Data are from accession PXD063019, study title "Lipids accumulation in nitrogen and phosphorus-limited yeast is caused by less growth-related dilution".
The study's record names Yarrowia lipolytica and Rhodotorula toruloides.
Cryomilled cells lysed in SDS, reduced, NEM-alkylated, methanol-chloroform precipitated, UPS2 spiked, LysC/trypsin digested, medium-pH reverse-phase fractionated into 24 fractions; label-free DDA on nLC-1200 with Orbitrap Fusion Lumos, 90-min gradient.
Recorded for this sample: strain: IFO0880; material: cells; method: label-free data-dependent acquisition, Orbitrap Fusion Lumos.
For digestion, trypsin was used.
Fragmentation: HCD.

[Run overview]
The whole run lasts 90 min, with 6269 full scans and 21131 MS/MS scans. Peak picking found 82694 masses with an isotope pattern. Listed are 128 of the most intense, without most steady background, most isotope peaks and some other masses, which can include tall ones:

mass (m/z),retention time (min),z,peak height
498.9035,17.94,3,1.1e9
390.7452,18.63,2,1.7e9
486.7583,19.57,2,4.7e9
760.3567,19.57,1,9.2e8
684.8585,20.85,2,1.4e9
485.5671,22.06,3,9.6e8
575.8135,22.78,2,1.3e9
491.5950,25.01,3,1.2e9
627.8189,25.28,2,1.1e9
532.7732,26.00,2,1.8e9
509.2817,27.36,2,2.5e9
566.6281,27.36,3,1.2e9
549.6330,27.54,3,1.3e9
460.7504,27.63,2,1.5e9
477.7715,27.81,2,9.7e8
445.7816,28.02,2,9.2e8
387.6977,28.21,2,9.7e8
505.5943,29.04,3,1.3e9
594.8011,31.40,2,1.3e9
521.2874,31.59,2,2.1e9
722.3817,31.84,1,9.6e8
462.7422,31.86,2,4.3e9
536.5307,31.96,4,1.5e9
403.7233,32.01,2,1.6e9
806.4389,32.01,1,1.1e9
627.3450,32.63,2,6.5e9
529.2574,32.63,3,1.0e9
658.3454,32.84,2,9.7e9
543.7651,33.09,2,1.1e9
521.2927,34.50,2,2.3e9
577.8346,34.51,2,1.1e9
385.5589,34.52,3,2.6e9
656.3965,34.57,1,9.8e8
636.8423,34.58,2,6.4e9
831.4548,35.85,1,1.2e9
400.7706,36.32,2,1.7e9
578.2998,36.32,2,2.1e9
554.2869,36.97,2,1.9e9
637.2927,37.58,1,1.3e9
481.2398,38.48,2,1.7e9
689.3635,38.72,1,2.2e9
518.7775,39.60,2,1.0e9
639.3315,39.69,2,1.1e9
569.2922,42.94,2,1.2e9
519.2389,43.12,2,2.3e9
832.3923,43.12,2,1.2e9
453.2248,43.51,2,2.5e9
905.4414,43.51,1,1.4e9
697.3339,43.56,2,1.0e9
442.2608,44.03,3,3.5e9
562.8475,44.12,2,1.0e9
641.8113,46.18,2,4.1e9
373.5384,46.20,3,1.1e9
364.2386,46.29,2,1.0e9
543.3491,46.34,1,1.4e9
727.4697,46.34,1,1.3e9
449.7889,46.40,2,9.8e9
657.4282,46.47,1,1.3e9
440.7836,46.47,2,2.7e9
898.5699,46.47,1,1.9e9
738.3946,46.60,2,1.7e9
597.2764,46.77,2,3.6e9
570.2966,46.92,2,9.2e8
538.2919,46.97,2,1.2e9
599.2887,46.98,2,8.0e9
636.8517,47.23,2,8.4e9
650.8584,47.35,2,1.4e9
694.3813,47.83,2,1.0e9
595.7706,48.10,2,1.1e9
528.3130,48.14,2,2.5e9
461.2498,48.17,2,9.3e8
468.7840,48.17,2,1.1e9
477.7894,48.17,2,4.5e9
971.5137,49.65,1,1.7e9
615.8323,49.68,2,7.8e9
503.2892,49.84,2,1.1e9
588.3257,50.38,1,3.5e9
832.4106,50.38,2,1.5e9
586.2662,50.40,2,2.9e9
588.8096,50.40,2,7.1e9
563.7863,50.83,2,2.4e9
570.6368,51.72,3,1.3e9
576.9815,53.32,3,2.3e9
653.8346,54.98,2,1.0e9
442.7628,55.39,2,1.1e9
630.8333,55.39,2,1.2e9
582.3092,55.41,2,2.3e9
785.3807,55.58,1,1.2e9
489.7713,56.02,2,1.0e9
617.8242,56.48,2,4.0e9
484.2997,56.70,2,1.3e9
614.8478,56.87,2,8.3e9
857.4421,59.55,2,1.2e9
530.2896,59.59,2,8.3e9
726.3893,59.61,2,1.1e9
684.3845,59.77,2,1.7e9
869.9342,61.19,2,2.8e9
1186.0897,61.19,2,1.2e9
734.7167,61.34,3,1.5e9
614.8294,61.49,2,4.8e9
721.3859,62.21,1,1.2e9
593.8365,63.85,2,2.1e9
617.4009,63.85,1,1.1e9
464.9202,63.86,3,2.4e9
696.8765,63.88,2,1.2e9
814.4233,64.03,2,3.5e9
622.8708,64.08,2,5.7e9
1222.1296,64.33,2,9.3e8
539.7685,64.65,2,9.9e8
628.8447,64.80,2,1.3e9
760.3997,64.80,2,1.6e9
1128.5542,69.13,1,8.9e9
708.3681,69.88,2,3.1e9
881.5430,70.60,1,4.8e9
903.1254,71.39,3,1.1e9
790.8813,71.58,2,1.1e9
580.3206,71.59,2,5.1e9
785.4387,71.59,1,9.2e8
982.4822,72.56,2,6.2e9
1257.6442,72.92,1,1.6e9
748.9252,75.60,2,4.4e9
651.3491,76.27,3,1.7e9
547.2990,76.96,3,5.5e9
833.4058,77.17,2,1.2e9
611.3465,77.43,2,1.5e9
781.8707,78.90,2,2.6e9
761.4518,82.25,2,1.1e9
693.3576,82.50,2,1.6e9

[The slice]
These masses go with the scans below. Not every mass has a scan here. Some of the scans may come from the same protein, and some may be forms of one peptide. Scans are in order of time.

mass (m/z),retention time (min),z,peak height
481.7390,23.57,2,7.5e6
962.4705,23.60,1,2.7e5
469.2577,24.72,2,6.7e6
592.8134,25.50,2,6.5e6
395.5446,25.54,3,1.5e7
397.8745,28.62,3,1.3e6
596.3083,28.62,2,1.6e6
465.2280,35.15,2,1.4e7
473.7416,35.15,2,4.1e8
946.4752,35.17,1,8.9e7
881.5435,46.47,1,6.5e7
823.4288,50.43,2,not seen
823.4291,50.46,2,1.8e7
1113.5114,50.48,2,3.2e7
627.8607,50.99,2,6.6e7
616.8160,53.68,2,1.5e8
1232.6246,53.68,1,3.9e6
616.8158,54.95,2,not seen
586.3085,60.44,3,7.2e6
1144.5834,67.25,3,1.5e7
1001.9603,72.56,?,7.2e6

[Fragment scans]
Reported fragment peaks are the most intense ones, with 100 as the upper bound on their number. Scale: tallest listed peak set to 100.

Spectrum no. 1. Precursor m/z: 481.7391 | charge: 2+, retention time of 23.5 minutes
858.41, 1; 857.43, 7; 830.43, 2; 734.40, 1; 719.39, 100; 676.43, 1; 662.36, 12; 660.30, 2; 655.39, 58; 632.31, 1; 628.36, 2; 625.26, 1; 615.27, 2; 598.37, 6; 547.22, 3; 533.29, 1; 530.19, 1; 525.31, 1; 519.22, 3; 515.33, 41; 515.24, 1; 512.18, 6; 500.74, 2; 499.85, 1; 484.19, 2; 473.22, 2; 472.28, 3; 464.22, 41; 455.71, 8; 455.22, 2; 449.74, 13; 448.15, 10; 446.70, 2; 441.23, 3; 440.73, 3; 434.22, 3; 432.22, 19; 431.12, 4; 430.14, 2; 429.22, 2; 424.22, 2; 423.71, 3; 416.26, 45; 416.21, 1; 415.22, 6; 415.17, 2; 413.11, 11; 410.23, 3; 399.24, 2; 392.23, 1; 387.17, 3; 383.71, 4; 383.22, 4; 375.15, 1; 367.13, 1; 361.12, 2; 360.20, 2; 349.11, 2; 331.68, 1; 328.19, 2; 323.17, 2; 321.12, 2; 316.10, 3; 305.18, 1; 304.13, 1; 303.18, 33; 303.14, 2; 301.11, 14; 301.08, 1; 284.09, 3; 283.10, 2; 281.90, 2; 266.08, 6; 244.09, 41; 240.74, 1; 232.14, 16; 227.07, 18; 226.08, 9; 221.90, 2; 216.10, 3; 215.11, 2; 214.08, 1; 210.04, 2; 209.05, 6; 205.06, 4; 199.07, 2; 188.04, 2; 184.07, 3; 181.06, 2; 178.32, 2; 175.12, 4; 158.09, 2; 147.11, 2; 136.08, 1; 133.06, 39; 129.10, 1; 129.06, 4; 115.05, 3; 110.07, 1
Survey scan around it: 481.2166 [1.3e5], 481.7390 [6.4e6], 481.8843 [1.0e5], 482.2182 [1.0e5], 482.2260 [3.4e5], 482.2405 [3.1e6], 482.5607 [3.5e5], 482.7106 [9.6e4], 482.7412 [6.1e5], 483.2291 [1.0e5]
What it could be:
- DQGM[+15.9949]VLAGR	firm
Annotation: 175.12 y1, 232.14 y2, 303.18 y3, 416.26 y4, 515.33 y5, 662.36 y6, 331.68 y6^2, 719.39 y7, 360.20 y7^2, 424.22 y8^2, 244.09 b2, 301.11 b3, 448.15 b4, 547.22 b5, 660.30 b6, 158.09 y1-NH3, 215.11 y2-NH3, 399.24 y4-NH3, 598.37 y6-CH4SO, 323.17 y6-NH3^2, 655.39 y7-CH4SO, 328.19 y7-CH4SO^2, 830.43 y8-NH3, 392.23 y8-CH4SO^2, 226.08 b2-H2O, 227.07 b2-NH3, 283.10 b3-H2O, 284.09 b3-NH3, 430.14 b4-H2O, 431.12 b4-NH3, 530.19 b5-NH3, 216.10 a2, 519.22 a5, 449.74 precursor-CH4SO^2, 473.22 precursor-NH3^2, 129.06 int. AG, 205.06 int. GM[+15.9949], 304.13 int. GM[+15.9949]V

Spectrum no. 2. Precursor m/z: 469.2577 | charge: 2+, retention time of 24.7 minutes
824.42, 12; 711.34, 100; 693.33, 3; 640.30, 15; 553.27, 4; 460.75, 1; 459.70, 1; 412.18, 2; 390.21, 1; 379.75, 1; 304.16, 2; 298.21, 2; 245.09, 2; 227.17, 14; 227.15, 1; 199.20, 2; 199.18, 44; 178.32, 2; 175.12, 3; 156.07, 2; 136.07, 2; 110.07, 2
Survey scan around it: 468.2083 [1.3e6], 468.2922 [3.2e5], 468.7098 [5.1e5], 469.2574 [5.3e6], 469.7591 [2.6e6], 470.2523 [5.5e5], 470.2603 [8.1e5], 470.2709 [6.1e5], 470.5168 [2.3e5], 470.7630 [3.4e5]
What it could be:
- IIASYQSR	firm
Annotation: 175.12 y1, 390.21 y3, 553.27 y4, 640.30 y5, 711.34 y6, 824.42 y7, 227.17 b2, 298.21 b3, 693.33 y6-H2O, 199.18 a2, 136.07 imm(Y)

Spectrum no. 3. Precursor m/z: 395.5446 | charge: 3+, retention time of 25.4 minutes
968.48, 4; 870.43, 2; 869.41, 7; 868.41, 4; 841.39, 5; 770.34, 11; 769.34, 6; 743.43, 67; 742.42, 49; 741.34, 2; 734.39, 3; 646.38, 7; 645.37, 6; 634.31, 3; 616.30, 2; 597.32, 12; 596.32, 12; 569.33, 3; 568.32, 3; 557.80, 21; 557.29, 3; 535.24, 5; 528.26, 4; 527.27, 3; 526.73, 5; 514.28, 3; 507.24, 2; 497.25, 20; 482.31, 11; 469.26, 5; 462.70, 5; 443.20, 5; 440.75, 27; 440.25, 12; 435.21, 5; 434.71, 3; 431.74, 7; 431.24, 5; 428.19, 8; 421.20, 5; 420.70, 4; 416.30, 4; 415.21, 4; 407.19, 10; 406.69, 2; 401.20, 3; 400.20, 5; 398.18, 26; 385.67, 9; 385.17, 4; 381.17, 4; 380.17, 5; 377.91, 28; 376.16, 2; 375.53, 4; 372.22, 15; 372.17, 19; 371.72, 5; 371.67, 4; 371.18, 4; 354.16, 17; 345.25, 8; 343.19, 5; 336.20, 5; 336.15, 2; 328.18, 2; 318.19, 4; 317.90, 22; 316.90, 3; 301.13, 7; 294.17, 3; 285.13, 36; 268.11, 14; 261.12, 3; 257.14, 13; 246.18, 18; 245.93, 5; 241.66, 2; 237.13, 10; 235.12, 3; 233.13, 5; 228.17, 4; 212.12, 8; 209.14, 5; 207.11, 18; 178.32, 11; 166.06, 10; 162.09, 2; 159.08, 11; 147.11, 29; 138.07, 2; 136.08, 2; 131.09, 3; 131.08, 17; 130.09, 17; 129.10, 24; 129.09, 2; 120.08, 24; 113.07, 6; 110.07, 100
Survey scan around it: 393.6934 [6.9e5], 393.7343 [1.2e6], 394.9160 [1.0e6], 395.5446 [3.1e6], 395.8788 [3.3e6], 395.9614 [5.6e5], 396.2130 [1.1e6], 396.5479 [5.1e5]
What it could be:
- ASFHPYHVVK	firm
Annotation: 147.11 y1, 246.18 y2, 345.25 y3, 482.31 y4, 241.66 y4^2, 645.37 y5, 742.42 y6, 371.72 y6^2, 440.25 y7^2, 557.29 y9^2, 159.08 b2, 443.20 b4, 420.70 b7^2, 129.10 y1-H2O, 130.09 y1-NH3, 228.17 y2-H2O, 131.08 a2, 415.21 a4, 336.20 int. HVV, 354.16 int. SFH-H2O, 372.17 int. SFH, 398.18 int. HPY, 400.20 int. YHV, 497.25 int. PYHV, 535.24 int. HPYH, 596.32 int. PYHVV, 110.07 imm(H), 120.08 imm(F), 136.08 imm(Y)

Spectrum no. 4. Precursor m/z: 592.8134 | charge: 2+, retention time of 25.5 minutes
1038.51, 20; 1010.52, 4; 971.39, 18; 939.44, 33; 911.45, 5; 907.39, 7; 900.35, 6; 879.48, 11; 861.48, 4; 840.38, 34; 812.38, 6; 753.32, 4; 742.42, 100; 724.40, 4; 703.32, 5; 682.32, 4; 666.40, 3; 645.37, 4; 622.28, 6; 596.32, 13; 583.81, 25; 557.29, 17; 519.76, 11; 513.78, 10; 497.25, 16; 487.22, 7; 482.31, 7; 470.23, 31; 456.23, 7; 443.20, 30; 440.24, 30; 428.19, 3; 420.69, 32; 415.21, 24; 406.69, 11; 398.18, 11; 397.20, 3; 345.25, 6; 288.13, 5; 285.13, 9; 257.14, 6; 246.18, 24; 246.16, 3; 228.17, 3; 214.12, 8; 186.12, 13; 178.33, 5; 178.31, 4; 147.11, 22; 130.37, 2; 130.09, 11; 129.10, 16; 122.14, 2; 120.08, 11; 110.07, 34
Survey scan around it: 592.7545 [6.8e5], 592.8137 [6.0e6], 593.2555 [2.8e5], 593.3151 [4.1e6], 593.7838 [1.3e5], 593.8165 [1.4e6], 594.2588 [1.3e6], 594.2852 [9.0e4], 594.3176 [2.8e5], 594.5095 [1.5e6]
The same neutral mass as scan 3, at another charge and at about the same time. The peaks in common include scan 3's y1, y2, y3, y4, y5, y6, y7^2 and y9^2.
What it could be:
- ASFHPYHVVK	firm
Annotation: 147.11 y1, 246.18 y2, 345.25 y3, 482.31 y4, 645.37 y5, 742.42 y6, 879.48 y7, 440.24 y7^2, 513.78 y8^2, 557.29 y9^2, 443.20 b4, 703.32 b6, 840.38 b7, 420.69 b7^2, 939.44 b8, 470.23 b8^2, 1038.51 b9, 519.76 b9^2, 129.10 y1-H2O, 130.09 y1-NH3, 288.13 b3-H2O, 415.21 a4, 812.38 a7, 911.45 a8, 1010.52 a9, 583.81 precursor-H2O^2, 257.14 int. FH-CO, 285.13 int. FH, 398.18 int. HPY, 497.25 int. PYHV, 596.32 int. PYHVV, 110.07 imm(H), 120.08 imm(F)

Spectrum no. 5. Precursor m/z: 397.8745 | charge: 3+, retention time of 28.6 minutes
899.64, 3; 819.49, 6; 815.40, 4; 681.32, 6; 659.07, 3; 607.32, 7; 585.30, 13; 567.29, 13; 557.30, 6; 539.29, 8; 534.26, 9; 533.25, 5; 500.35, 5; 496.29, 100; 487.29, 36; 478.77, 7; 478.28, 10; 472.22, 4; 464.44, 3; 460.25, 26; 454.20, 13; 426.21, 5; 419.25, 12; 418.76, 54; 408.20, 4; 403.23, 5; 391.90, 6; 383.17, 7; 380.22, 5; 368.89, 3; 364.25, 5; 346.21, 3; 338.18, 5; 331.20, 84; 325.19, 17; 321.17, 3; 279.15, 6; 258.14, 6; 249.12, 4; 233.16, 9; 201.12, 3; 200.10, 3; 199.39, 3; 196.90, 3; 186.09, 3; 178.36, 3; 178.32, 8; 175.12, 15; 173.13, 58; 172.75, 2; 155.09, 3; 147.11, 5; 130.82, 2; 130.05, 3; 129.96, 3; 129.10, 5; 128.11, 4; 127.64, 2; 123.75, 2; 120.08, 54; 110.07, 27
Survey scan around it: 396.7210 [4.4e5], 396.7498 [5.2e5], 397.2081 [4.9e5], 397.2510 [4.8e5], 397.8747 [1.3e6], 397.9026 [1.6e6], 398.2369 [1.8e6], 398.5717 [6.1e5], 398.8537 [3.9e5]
What it could be:
- EDRALFGGAQK	firm
Annotation: 147.11 y1, 346.21 y3, 403.23 y4, 460.25 y5, 607.32 y6, 472.22 b4, 585.30 b5, 129.10 y1-H2O, 258.14 y2-NH3, 383.17 b3-H2O, 454.20 b4-H2O, 567.29 b5-H2O, 557.30 a5, 186.09 int. GGA, 120.08 imm(F)

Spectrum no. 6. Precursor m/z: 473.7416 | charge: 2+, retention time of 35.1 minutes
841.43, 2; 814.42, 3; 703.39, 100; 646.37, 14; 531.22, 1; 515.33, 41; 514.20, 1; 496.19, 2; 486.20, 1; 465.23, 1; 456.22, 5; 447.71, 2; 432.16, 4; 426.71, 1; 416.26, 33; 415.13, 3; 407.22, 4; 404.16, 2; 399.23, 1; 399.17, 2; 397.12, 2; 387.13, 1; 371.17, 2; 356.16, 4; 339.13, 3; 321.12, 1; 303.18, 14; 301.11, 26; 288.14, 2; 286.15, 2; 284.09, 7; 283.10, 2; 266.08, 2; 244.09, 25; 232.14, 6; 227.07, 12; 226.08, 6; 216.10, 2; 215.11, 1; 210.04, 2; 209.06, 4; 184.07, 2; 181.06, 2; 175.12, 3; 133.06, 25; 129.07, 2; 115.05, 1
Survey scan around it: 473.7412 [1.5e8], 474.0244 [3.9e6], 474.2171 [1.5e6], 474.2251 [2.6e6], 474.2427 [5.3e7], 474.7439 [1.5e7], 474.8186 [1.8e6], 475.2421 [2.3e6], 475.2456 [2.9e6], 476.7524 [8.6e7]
Against scan 1, the neutral mass is about 16.00 Da lighter. Shared peaks include that scan's b2, b3, y1, y2, y3, y4 and y5. Moved by the same mass: that scan's b4 to 432.16, b5 to 531.22, y6 to 646.37, y7 to 703.39.
What it could be:
- DQGMVLAGR	firm
Annotation: 175.12 y1, 232.14 y2, 303.18 y3, 416.26 y4, 515.33 y5, 646.37 y6, 703.39 y7, 244.09 b2, 301.11 b3, 432.16 b4, 531.22 b5, 215.11 y2-NH3, 286.15 y3-NH3, 399.23 y4-NH3, 814.42 y8-NH3, 226.08 b2-H2O, 227.07 b2-NH3, 283.10 b3-H2O, 284.09 b3-NH3, 415.13 b4-NH3, 514.20 b5-NH3, 216.10 a2, 404.16 a4, 465.23 precursor-NH3^2, 129.07 int. AG, 288.14 int. GMV

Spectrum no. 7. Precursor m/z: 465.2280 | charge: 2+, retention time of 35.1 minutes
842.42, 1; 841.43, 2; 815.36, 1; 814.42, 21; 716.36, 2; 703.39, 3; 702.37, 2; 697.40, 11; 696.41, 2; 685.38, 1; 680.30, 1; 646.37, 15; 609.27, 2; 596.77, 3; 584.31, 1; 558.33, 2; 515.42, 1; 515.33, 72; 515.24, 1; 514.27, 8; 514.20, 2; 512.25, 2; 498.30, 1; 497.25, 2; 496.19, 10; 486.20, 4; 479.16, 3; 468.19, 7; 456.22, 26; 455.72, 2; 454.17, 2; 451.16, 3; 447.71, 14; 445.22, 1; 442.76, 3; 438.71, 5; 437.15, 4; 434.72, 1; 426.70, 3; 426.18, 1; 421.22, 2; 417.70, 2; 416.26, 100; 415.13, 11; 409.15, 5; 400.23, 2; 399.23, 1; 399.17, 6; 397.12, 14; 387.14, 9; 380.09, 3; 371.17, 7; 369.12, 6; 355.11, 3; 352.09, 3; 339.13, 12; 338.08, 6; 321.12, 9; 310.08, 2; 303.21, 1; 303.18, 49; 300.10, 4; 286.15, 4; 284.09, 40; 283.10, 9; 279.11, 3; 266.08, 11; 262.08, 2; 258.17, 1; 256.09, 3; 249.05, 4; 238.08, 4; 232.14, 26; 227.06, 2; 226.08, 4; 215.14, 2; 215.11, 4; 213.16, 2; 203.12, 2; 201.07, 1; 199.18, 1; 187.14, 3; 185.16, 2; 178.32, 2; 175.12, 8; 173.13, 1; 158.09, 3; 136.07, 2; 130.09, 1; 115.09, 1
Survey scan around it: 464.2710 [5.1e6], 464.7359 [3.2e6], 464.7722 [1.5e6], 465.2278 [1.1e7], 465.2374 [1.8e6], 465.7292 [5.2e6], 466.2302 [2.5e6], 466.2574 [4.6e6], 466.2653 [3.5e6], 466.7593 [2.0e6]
Against scan 6, this peptide measures about 17.03 Da lighter. Recurring here: scan 6's y1, y2, y3, y4, y5, y6 and y7. Shifted by that mass: scan 6's b2 to 227.06, b3 to 284.09, b4 to 415.13, b5 to 514.20.
What it could be:
- DQ[-17.0265]GMVLAGR	fair
Annotation: 175.12 y1, 232.14 y2, 303.18 y3, 416.26 y4, 515.33 y5, 258.17 y5^2, 646.37 y6, 703.39 y7, 814.42 y8, 227.06 b2, 284.09 b3, 415.13 b4, 514.20 b5, 158.09 y1-NH3, 215.11 y2-NH3, 286.15 y3-NH3, 498.30 y5-NH3, 266.08 b3-H2O, 397.12 b4-H2O, 496.19 b5-H2O, 609.27 b6-H2O, 680.30 b7-H2O, 256.09 a3, 486.20 a5, 456.22 precursor-H2O^2, 185.16 int. VL-CO, 213.16 int. VL, 300.10 int. Q[-17.0265]GM, 399.17 int. Q[-17.0265]GMV

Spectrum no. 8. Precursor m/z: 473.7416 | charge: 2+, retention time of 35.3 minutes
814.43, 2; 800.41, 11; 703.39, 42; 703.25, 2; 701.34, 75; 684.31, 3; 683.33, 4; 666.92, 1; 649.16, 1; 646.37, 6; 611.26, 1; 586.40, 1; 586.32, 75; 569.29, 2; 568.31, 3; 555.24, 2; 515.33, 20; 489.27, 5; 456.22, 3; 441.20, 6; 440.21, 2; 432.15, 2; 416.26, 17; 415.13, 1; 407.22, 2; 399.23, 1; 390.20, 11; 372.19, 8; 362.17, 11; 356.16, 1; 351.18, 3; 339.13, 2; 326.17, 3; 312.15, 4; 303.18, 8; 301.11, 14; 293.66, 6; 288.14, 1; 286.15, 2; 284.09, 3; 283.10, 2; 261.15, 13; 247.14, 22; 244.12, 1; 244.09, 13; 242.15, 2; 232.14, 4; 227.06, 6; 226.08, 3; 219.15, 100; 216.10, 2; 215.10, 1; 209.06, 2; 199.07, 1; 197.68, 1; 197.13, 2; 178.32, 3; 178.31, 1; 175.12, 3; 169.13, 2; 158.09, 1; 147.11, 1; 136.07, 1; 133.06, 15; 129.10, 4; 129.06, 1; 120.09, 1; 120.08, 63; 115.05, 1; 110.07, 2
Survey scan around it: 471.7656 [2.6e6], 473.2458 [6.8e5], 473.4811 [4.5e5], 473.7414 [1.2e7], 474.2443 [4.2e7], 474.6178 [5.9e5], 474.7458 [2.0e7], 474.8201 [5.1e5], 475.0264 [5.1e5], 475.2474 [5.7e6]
The same precursor as scan 6 and at about the same time. The peaks in common include scan 6's b4, y1, y2, y3, y4, y5, y6 and y7.
What it could be:
- DQGMVLAGR	firm
Annotation: 175.12 y1, 232.14 y2, 303.18 y3, 416.26 y4, 515.33 y5, 646.37 y6, 703.39 y7, 244.09 b2, 301.11 b3, 432.15 b4, 158.09 y1-NH3, 286.15 y3-NH3, 399.23 y4-NH3, 814.43 y8-NH3, 226.08 b2-H2O, 227.06 b2-NH3, 283.10 b3-H2O, 284.09 b3-NH3, 216.10 a2, 242.15 int. LAG, 288.14 int. GMV

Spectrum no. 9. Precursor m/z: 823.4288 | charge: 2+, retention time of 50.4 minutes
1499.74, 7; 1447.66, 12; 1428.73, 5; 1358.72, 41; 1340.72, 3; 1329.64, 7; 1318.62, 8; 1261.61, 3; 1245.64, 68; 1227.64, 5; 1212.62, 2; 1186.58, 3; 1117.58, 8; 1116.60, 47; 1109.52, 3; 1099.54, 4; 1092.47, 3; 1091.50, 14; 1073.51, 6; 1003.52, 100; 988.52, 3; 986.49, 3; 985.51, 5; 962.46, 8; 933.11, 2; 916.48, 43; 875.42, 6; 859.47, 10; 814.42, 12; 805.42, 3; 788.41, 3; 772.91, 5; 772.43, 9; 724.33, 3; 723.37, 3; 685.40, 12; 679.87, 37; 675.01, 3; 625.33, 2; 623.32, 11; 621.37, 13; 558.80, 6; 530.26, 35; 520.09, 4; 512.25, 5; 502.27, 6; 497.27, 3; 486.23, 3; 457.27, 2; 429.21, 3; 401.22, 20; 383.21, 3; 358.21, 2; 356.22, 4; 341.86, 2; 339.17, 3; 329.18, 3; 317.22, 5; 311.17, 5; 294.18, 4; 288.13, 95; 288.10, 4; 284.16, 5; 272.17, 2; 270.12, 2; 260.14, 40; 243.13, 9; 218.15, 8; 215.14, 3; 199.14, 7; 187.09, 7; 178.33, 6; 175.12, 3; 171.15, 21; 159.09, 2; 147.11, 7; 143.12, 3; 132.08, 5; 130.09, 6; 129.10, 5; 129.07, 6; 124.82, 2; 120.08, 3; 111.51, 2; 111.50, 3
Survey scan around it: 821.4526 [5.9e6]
What it could be:
- TWIEISGSSPRDVAK	firm
Annotation: 147.11 y1, 218.15 y2, 317.22 y3, 685.40 y6, 772.43 y7, 859.47 y8, 916.48 y9, 1003.52 y10, 502.27 y10^2, 1116.60 y11, 558.80 y11^2, 1245.64 y12, 623.32 y12^2, 1358.72 y13, 679.87 y13^2, 772.91 y14^2, 288.13 b2, 401.22 b3, 530.26 b4, 1329.64 b12, 1499.74 b14, 129.10 y1-H2O, 130.09 y1-NH3, 985.51 y10-H2O, 986.49 y10-NH3, 1227.64 y12-H2O, 1340.72 y13-H2O, 270.12 b2-H2O, 383.21 b3-H2O, 512.25 b4-H2O, 625.33 b5-H2O, 260.14 a2, 814.42 precursor-H2O^2, 215.14 int. IE-CO, 243.13 int. IE, 356.22 int. IEI, 429.21 int. WIE, 159.09 imm(W)

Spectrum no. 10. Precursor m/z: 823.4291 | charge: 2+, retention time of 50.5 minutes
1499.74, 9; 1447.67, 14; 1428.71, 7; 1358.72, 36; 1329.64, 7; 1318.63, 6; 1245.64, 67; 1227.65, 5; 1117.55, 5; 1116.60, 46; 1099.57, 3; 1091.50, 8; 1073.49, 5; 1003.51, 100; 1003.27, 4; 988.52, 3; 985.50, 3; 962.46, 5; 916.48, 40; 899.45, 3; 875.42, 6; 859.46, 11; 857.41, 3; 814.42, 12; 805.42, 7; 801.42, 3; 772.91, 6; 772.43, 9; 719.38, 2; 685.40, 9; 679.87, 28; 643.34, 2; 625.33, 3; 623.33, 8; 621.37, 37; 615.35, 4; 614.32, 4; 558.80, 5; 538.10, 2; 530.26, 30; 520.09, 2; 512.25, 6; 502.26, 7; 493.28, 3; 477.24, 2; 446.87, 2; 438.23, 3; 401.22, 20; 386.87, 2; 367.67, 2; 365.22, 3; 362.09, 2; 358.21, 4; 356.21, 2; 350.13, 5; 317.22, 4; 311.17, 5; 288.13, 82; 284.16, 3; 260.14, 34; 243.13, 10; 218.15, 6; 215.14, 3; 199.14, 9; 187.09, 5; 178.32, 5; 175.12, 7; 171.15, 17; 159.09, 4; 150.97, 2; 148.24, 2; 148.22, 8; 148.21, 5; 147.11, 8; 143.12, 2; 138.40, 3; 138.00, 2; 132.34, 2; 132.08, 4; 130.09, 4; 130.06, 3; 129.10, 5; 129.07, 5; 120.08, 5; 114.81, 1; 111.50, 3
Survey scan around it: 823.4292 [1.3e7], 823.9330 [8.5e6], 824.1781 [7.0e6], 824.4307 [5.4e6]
The same precursor as scan 9 and at about the same time. Recurring here: scan 9's y10^2, y11, y11^2, y12, y12^2, y13, y13^2 and y14^2.
What it could be:
- TWIEISGSSPRDVAK	firm
Annotation: 147.11 y1, 218.15 y2, 317.22 y3, 685.40 y6, 772.43 y7, 859.46 y8, 916.48 y9, 1003.51 y10, 502.26 y10^2, 1116.60 y11, 558.80 y11^2, 1245.64 y12, 623.33 y12^2, 1358.72 y13, 679.87 y13^2, 772.91 y14^2, 288.13 b2, 401.22 b3, 530.26 b4, 643.34 b5, 1329.64 b12, 1428.71 b13, 1499.74 b14, 129.10 y1-H2O, 130.09 y1-NH3, 899.45 y9-NH3, 985.50 y10-H2O, 1099.57 y11-NH3, 614.32 y12-H2O^2, 512.25 b4-H2O, 625.33 b5-H2O, 260.14 a2, 615.35 a5, 814.42 precursor-H2O^2, 215.14 int. IE-CO, 243.13 int. IE, 356.21 int. IEI, 159.09 imm(W)

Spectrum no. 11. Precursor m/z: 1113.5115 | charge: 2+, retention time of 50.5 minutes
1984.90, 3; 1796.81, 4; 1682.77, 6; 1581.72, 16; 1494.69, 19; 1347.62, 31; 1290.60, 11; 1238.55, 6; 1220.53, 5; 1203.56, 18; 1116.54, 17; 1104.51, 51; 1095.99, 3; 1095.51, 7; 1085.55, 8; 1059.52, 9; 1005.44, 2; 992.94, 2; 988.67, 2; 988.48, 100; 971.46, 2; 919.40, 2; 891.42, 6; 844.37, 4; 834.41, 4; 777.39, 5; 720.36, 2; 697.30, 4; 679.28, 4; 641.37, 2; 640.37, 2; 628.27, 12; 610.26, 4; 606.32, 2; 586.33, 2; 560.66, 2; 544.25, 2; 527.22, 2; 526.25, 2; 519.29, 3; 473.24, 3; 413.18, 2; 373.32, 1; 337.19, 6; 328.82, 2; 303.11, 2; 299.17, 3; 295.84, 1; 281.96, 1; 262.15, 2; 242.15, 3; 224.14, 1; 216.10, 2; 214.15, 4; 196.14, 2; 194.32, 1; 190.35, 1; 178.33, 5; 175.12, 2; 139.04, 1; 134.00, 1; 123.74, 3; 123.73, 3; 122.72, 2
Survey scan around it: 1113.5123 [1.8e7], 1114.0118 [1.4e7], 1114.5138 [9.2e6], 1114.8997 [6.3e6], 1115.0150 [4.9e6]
What it could be:
- QLGMNTSFGSSGAPGGGGGSGSLSR	firm
Annotation: 175.12 y1, 262.15 y2, 519.29 y5, 606.32 y6, 720.36 y8, 777.39 y9, 834.41 y10, 891.42 y11, 988.48 y12, 1059.52 y13, 1116.54 y14, 1203.56 y15, 1290.60 y16, 1347.62 y17, 1494.69 y18, 1581.72 y19, 1682.77 y20, 1796.81 y21, 992.94 y23^2, 242.15 b2, 299.17 b3, 544.25 b5, 1238.55 b13, 971.46 y12-NH3, 224.14 b2-H2O, 413.18 b4-NH3, 526.25 b5-H2O, 527.22 b5-NH3, 628.27 b6-NH3, 919.40 b9-NH3, 1005.44 b10-H2O, 1220.53 b13-H2O, 214.15 a2, 1104.51 precursor-H2O^2, 216.10 int. NT, 303.11 int. GMN

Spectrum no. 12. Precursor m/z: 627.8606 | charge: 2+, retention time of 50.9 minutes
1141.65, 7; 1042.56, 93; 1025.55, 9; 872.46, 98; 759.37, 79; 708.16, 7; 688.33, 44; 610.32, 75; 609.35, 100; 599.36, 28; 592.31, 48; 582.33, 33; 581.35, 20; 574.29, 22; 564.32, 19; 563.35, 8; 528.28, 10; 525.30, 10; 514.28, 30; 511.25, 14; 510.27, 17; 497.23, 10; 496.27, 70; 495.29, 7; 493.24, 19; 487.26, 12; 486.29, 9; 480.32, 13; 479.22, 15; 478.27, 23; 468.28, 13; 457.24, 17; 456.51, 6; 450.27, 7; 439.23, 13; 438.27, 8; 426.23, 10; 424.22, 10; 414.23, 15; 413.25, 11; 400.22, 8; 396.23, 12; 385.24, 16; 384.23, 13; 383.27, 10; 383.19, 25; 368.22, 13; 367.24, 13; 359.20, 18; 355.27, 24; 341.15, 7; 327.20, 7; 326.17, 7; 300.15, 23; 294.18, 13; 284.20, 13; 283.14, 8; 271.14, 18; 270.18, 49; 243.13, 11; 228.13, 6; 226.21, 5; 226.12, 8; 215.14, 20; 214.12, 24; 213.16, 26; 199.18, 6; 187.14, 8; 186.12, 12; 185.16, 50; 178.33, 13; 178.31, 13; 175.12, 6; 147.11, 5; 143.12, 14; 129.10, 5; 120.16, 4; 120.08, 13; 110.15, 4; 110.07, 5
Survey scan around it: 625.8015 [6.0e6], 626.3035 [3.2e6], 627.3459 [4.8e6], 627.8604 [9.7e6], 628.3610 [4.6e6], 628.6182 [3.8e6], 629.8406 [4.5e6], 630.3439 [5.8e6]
What it could be:
- LVGILANSGAPSR	firm
Annotation: 175.12 y1, 359.20 y3, 487.26 y5, 574.29 y6, 688.33 y7, 759.37 y8, 872.46 y9, 1042.56 y11, 213.16 b2, 270.18 b3, 383.27 b4, 185.16 a2, 355.27 a4, 226.12 int. GAP, 284.20 int. GIL

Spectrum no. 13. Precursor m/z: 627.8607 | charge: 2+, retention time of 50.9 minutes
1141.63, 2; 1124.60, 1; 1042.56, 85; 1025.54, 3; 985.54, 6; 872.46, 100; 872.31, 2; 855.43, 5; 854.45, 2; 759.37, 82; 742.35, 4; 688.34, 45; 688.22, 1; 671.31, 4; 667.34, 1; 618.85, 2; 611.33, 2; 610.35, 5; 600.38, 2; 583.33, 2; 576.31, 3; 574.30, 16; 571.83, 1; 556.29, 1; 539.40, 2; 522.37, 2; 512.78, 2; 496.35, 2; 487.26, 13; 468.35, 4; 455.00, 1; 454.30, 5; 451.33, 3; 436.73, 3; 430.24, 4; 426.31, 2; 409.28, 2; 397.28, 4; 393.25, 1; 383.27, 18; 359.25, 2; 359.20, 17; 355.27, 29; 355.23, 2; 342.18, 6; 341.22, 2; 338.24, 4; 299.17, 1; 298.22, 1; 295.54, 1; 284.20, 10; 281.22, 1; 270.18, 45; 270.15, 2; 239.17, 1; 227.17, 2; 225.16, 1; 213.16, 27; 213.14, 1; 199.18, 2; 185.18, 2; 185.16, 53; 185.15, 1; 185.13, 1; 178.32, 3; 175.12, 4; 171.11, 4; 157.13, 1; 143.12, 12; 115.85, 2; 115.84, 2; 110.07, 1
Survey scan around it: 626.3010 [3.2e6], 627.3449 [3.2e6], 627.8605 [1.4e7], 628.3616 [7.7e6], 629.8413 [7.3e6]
Same precursor as scan 12 and at about the same time. The peaks in common include scan 12's y1, y3, y5, y6, y7, y8, y9 and y11.
What it could be:
- LVGILANSGAPSR	firm
Annotation: 175.12 y1, 359.20 y3, 430.24 y4, 487.26 y5, 574.30 y6, 688.34 y7, 759.37 y8, 872.46 y9, 436.73 y9^2, 985.54 y10, 1042.56 y11, 1141.63 y12, 213.16 b2, 270.18 b3, 383.27 b4, 496.35 b5, 342.18 y3-NH3, 556.29 y6-H2O, 671.31 y7-NH3, 742.35 y8-NH3, 854.45 y9-H2O, 855.43 y9-NH3, 1025.54 y11-NH3, 512.78 y11-H2O^2, 1124.60 y12-NH3, 185.16 a2, 355.27 a4, 468.35 a5, 618.85 precursor-H2O^2, 143.12 int. GI-CO, 157.13 int. LA-CO, 171.11 int. GI, 185.13 int. LA, 199.18 int. IL-CO, 227.17 int. IL, 284.20 int. GIL, 299.17 int. LAN, 355.23 int. GILA

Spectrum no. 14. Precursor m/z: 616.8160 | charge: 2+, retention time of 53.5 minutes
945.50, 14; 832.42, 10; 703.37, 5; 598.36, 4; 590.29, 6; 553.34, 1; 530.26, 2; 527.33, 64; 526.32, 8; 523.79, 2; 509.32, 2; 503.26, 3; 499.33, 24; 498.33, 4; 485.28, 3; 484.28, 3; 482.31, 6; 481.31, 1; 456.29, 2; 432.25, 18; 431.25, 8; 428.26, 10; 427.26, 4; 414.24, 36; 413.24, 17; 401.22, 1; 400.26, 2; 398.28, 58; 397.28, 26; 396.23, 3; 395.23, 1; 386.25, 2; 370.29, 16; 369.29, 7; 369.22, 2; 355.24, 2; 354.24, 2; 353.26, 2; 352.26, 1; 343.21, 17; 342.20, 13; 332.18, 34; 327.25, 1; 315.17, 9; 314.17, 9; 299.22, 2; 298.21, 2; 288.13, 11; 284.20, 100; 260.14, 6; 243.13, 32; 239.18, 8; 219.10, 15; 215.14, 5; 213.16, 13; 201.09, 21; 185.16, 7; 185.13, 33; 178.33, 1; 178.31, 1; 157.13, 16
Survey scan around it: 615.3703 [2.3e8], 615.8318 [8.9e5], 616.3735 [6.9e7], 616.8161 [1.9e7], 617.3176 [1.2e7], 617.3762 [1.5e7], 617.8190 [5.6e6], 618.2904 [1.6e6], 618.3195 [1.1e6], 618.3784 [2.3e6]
Compared with scan 9, the neutral mass is about 413.23 Da lighter. Shared peaks include scan 9's b2, b3 and b4. Moved by the same mass: scan 9's y9 to 503.26 (y5 here), y10 to 590.29 (y6 here), y11 to 703.37 (y7 here), y12 to 832.42 (y8 here), y13 to 945.50 (y9 here).
What it could be:
- TWIEISGSSPR	good
Annotation: 503.26 y5, 590.29 y6, 703.37 y7, 832.42 y8, 945.50 y9, 288.13 b2, 401.22 b3, 530.26 b4, 260.14 a2

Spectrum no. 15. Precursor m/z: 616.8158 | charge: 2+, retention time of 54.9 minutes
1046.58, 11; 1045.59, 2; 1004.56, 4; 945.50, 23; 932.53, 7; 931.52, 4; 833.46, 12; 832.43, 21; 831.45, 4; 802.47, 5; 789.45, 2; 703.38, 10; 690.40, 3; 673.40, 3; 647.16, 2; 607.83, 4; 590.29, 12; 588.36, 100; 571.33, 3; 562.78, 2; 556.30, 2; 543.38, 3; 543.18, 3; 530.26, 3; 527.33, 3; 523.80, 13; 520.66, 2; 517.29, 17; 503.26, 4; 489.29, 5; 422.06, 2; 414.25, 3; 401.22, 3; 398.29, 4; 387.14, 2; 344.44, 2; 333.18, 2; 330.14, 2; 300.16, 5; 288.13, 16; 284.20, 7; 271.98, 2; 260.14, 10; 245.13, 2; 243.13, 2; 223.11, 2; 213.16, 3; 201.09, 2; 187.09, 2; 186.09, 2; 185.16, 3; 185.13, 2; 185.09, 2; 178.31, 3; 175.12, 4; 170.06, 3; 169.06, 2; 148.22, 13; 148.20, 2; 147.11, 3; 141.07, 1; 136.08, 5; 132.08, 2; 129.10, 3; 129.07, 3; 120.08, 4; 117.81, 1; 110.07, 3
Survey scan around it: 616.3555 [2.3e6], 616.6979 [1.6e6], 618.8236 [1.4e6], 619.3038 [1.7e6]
The same precursor as scan 14. Shared peaks include that scan's b2, b3, b4, y5, y6, y7 and y9.
What it could be:
- TWIEISGSSPR	firm
Annotation: 175.12 y1, 503.26 y5, 590.29 y6, 703.38 y7, 945.50 y9, 288.13 b2, 401.22 b3, 530.26 b4, 260.14 a2

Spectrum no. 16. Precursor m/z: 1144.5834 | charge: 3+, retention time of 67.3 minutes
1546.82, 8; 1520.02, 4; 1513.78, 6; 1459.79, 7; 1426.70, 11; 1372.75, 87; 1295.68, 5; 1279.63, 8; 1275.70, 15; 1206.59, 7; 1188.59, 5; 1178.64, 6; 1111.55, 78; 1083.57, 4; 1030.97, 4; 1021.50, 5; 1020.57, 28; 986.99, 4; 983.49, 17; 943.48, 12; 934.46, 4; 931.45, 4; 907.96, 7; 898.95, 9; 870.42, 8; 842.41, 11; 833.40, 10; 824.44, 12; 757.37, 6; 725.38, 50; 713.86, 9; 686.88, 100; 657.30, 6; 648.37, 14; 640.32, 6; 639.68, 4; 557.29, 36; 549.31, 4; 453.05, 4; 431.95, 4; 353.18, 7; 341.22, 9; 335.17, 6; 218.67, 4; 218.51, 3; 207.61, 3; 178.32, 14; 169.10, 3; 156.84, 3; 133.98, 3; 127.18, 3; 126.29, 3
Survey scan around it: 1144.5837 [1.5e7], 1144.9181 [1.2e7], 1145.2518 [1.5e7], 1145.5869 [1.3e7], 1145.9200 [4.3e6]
What it could be:
- RAEQQEQLQPAFSTSLASSPPSAPVVPAPPESK	firm
Annotation: 557.29 y5, 725.38 y7, 824.44 y8, 1020.57 y10, 1178.64 y12, 1275.70 y13, 1372.75 y14, 686.88 y14^2, 1459.79 y15, 1546.82 y16, 983.49 b8, 1111.55 b9, 1279.63 b11, 640.32 b11^2, 1426.70 b12, 713.86 b12^2, 757.37 b13^2, 907.96 b16^2, 943.48 b17^2, 986.99 b18^2, 1206.59 b23^2, 842.41 b15-H2O^2, 898.95 b16-H2O^2, 934.46 b17-H2O^2, 1021.50 b19-H2O^2, 169.10 int. PA, 353.18 int. PPSA, 549.31 int. PPSAPV

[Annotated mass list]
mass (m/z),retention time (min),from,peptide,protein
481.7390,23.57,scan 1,DQGM[+15.9949]VLAGR,RHTO0S06e09208g1_1 (A0A061AWP1)
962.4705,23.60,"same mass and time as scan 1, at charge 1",DQGM[+15.9949]VLAGR,RHTO0S06e09208g1_1 (A0A061AWP1)
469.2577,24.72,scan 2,IIASYQSR,BY PROTMAP: gi|472587919|gb|EMS25415.1| high-glucose-regulated protein 8 [Rhodosporidium toruloides NP11] gi|647401579|emb|CDR47920.1| RHTO0S15e03664g1_1 [Rhodosporidium toruloides] (A0A0K3CLQ6)
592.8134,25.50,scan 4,ASFHPYHVVK,Methylenetetrahydrofolate dehydrogenase (A0A0K3CAM5)
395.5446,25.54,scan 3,ASFHPYHVVK,Methylenetetrahydrofolate dehydrogenase (A0A0K3CAM5)
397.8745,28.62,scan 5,EDRALFGGAQK,RHTO0S06e09208g1_1 (A0A061AWP1)
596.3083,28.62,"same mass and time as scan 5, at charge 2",EDRALFGGAQK,RHTO0S06e09208g1_1 (A0A061AWP1)
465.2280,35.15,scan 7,DQ[-17.0265]GMVLAGR (uncertain),"RHTO0S06e09208g1_1 (A0A061AWP1), if the peptide is right"
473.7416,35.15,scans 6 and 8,DQGMVLAGR,RHTO0S06e09208g1_1 (A0A061AWP1)
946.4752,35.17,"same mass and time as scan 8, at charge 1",DQGMVLAGR,RHTO0S06e09208g1_1 (A0A061AWP1)
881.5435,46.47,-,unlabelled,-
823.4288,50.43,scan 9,TWIEISGSSPRDVAK,RHTO0S06e09208g1_1 (A0A061AWP1)
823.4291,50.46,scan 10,TWIEISGSSPRDVAK,RHTO0S06e09208g1_1 (A0A061AWP1)
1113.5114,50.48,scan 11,QLGMNTSFGSSGAPGGGGGSGSLSR,BY PROTMAP: gi|472587919|gb|EMS25415.1| high-glucose-regulated protein 8 [Rhodosporidium toruloides NP11] gi|647401579|emb|CDR47920.1| RHTO0S15e03664g1_1 [Rhodosporidium toruloides] (A0A0K3CLQ6)
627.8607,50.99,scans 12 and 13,LVGILANSGAPSR,Methylenetetrahydrofolate dehydrogenase (A0A0K3CAM5)
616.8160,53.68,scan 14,TWIEISGSSPR,RHTO0S06e09208g1_1 (A0A061AWP1)
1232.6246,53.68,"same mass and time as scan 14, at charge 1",TWIEISGSSPR,RHTO0S06e09208g1_1 (A0A061AWP1)
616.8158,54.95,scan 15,TWIEISGSSPR,RHTO0S06e09208g1_1 (A0A061AWP1)
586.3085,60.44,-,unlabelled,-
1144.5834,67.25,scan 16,RAEQQEQLQPAFSTSLASSPPSAPVVPAPPESK,BY PROTMAP: gi|472587919|gb|EMS25415.1| high-glucose-regulated protein 8 [Rhodosporidium toruloides NP11] gi|647401579|emb|CDR47920.1| RHTO0S15e03664g1_1 [Rhodosporidium toruloides] (A0A0K3CLQ6)
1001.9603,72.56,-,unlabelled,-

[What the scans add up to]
- Scans 1, 5, 6, 8, 9, 10, 14 and 15: 4 peptides of RHTO0S06e09208g1_1 (RHTO0S_06e09208g, A0A061AWP1). These scans cover residues 108-118, 377-391 and 395-403 of its 475 residues. Scan 7 may belong here too.
- Scans 2, 11 and 16: 3 peptides of BY PROTMAP: gi|472587919|gb|EMS25415.1| high-glucose-regulated protein 8 [Rhodosporidium toruloides NP11] gi|647401579|emb|CDR47920.1| RHTO0S15e03664g1_1 [Rhodosporidium toruloides] (FGENESH: predicted gene_7.387, A0A0K3CLQ6). These scans cover residues 158-190, 521-545 and 1008-1015 of its 1146 residues.
- Scans 3, 4, 12 and 13: 2 peptides of Methylenetetrahydrofolate dehydrogenase (FGENESH: predicted gene_2.630, A0A0K3CAM5). These scans cover residues 46-58 and 285-294 of its 387 residues.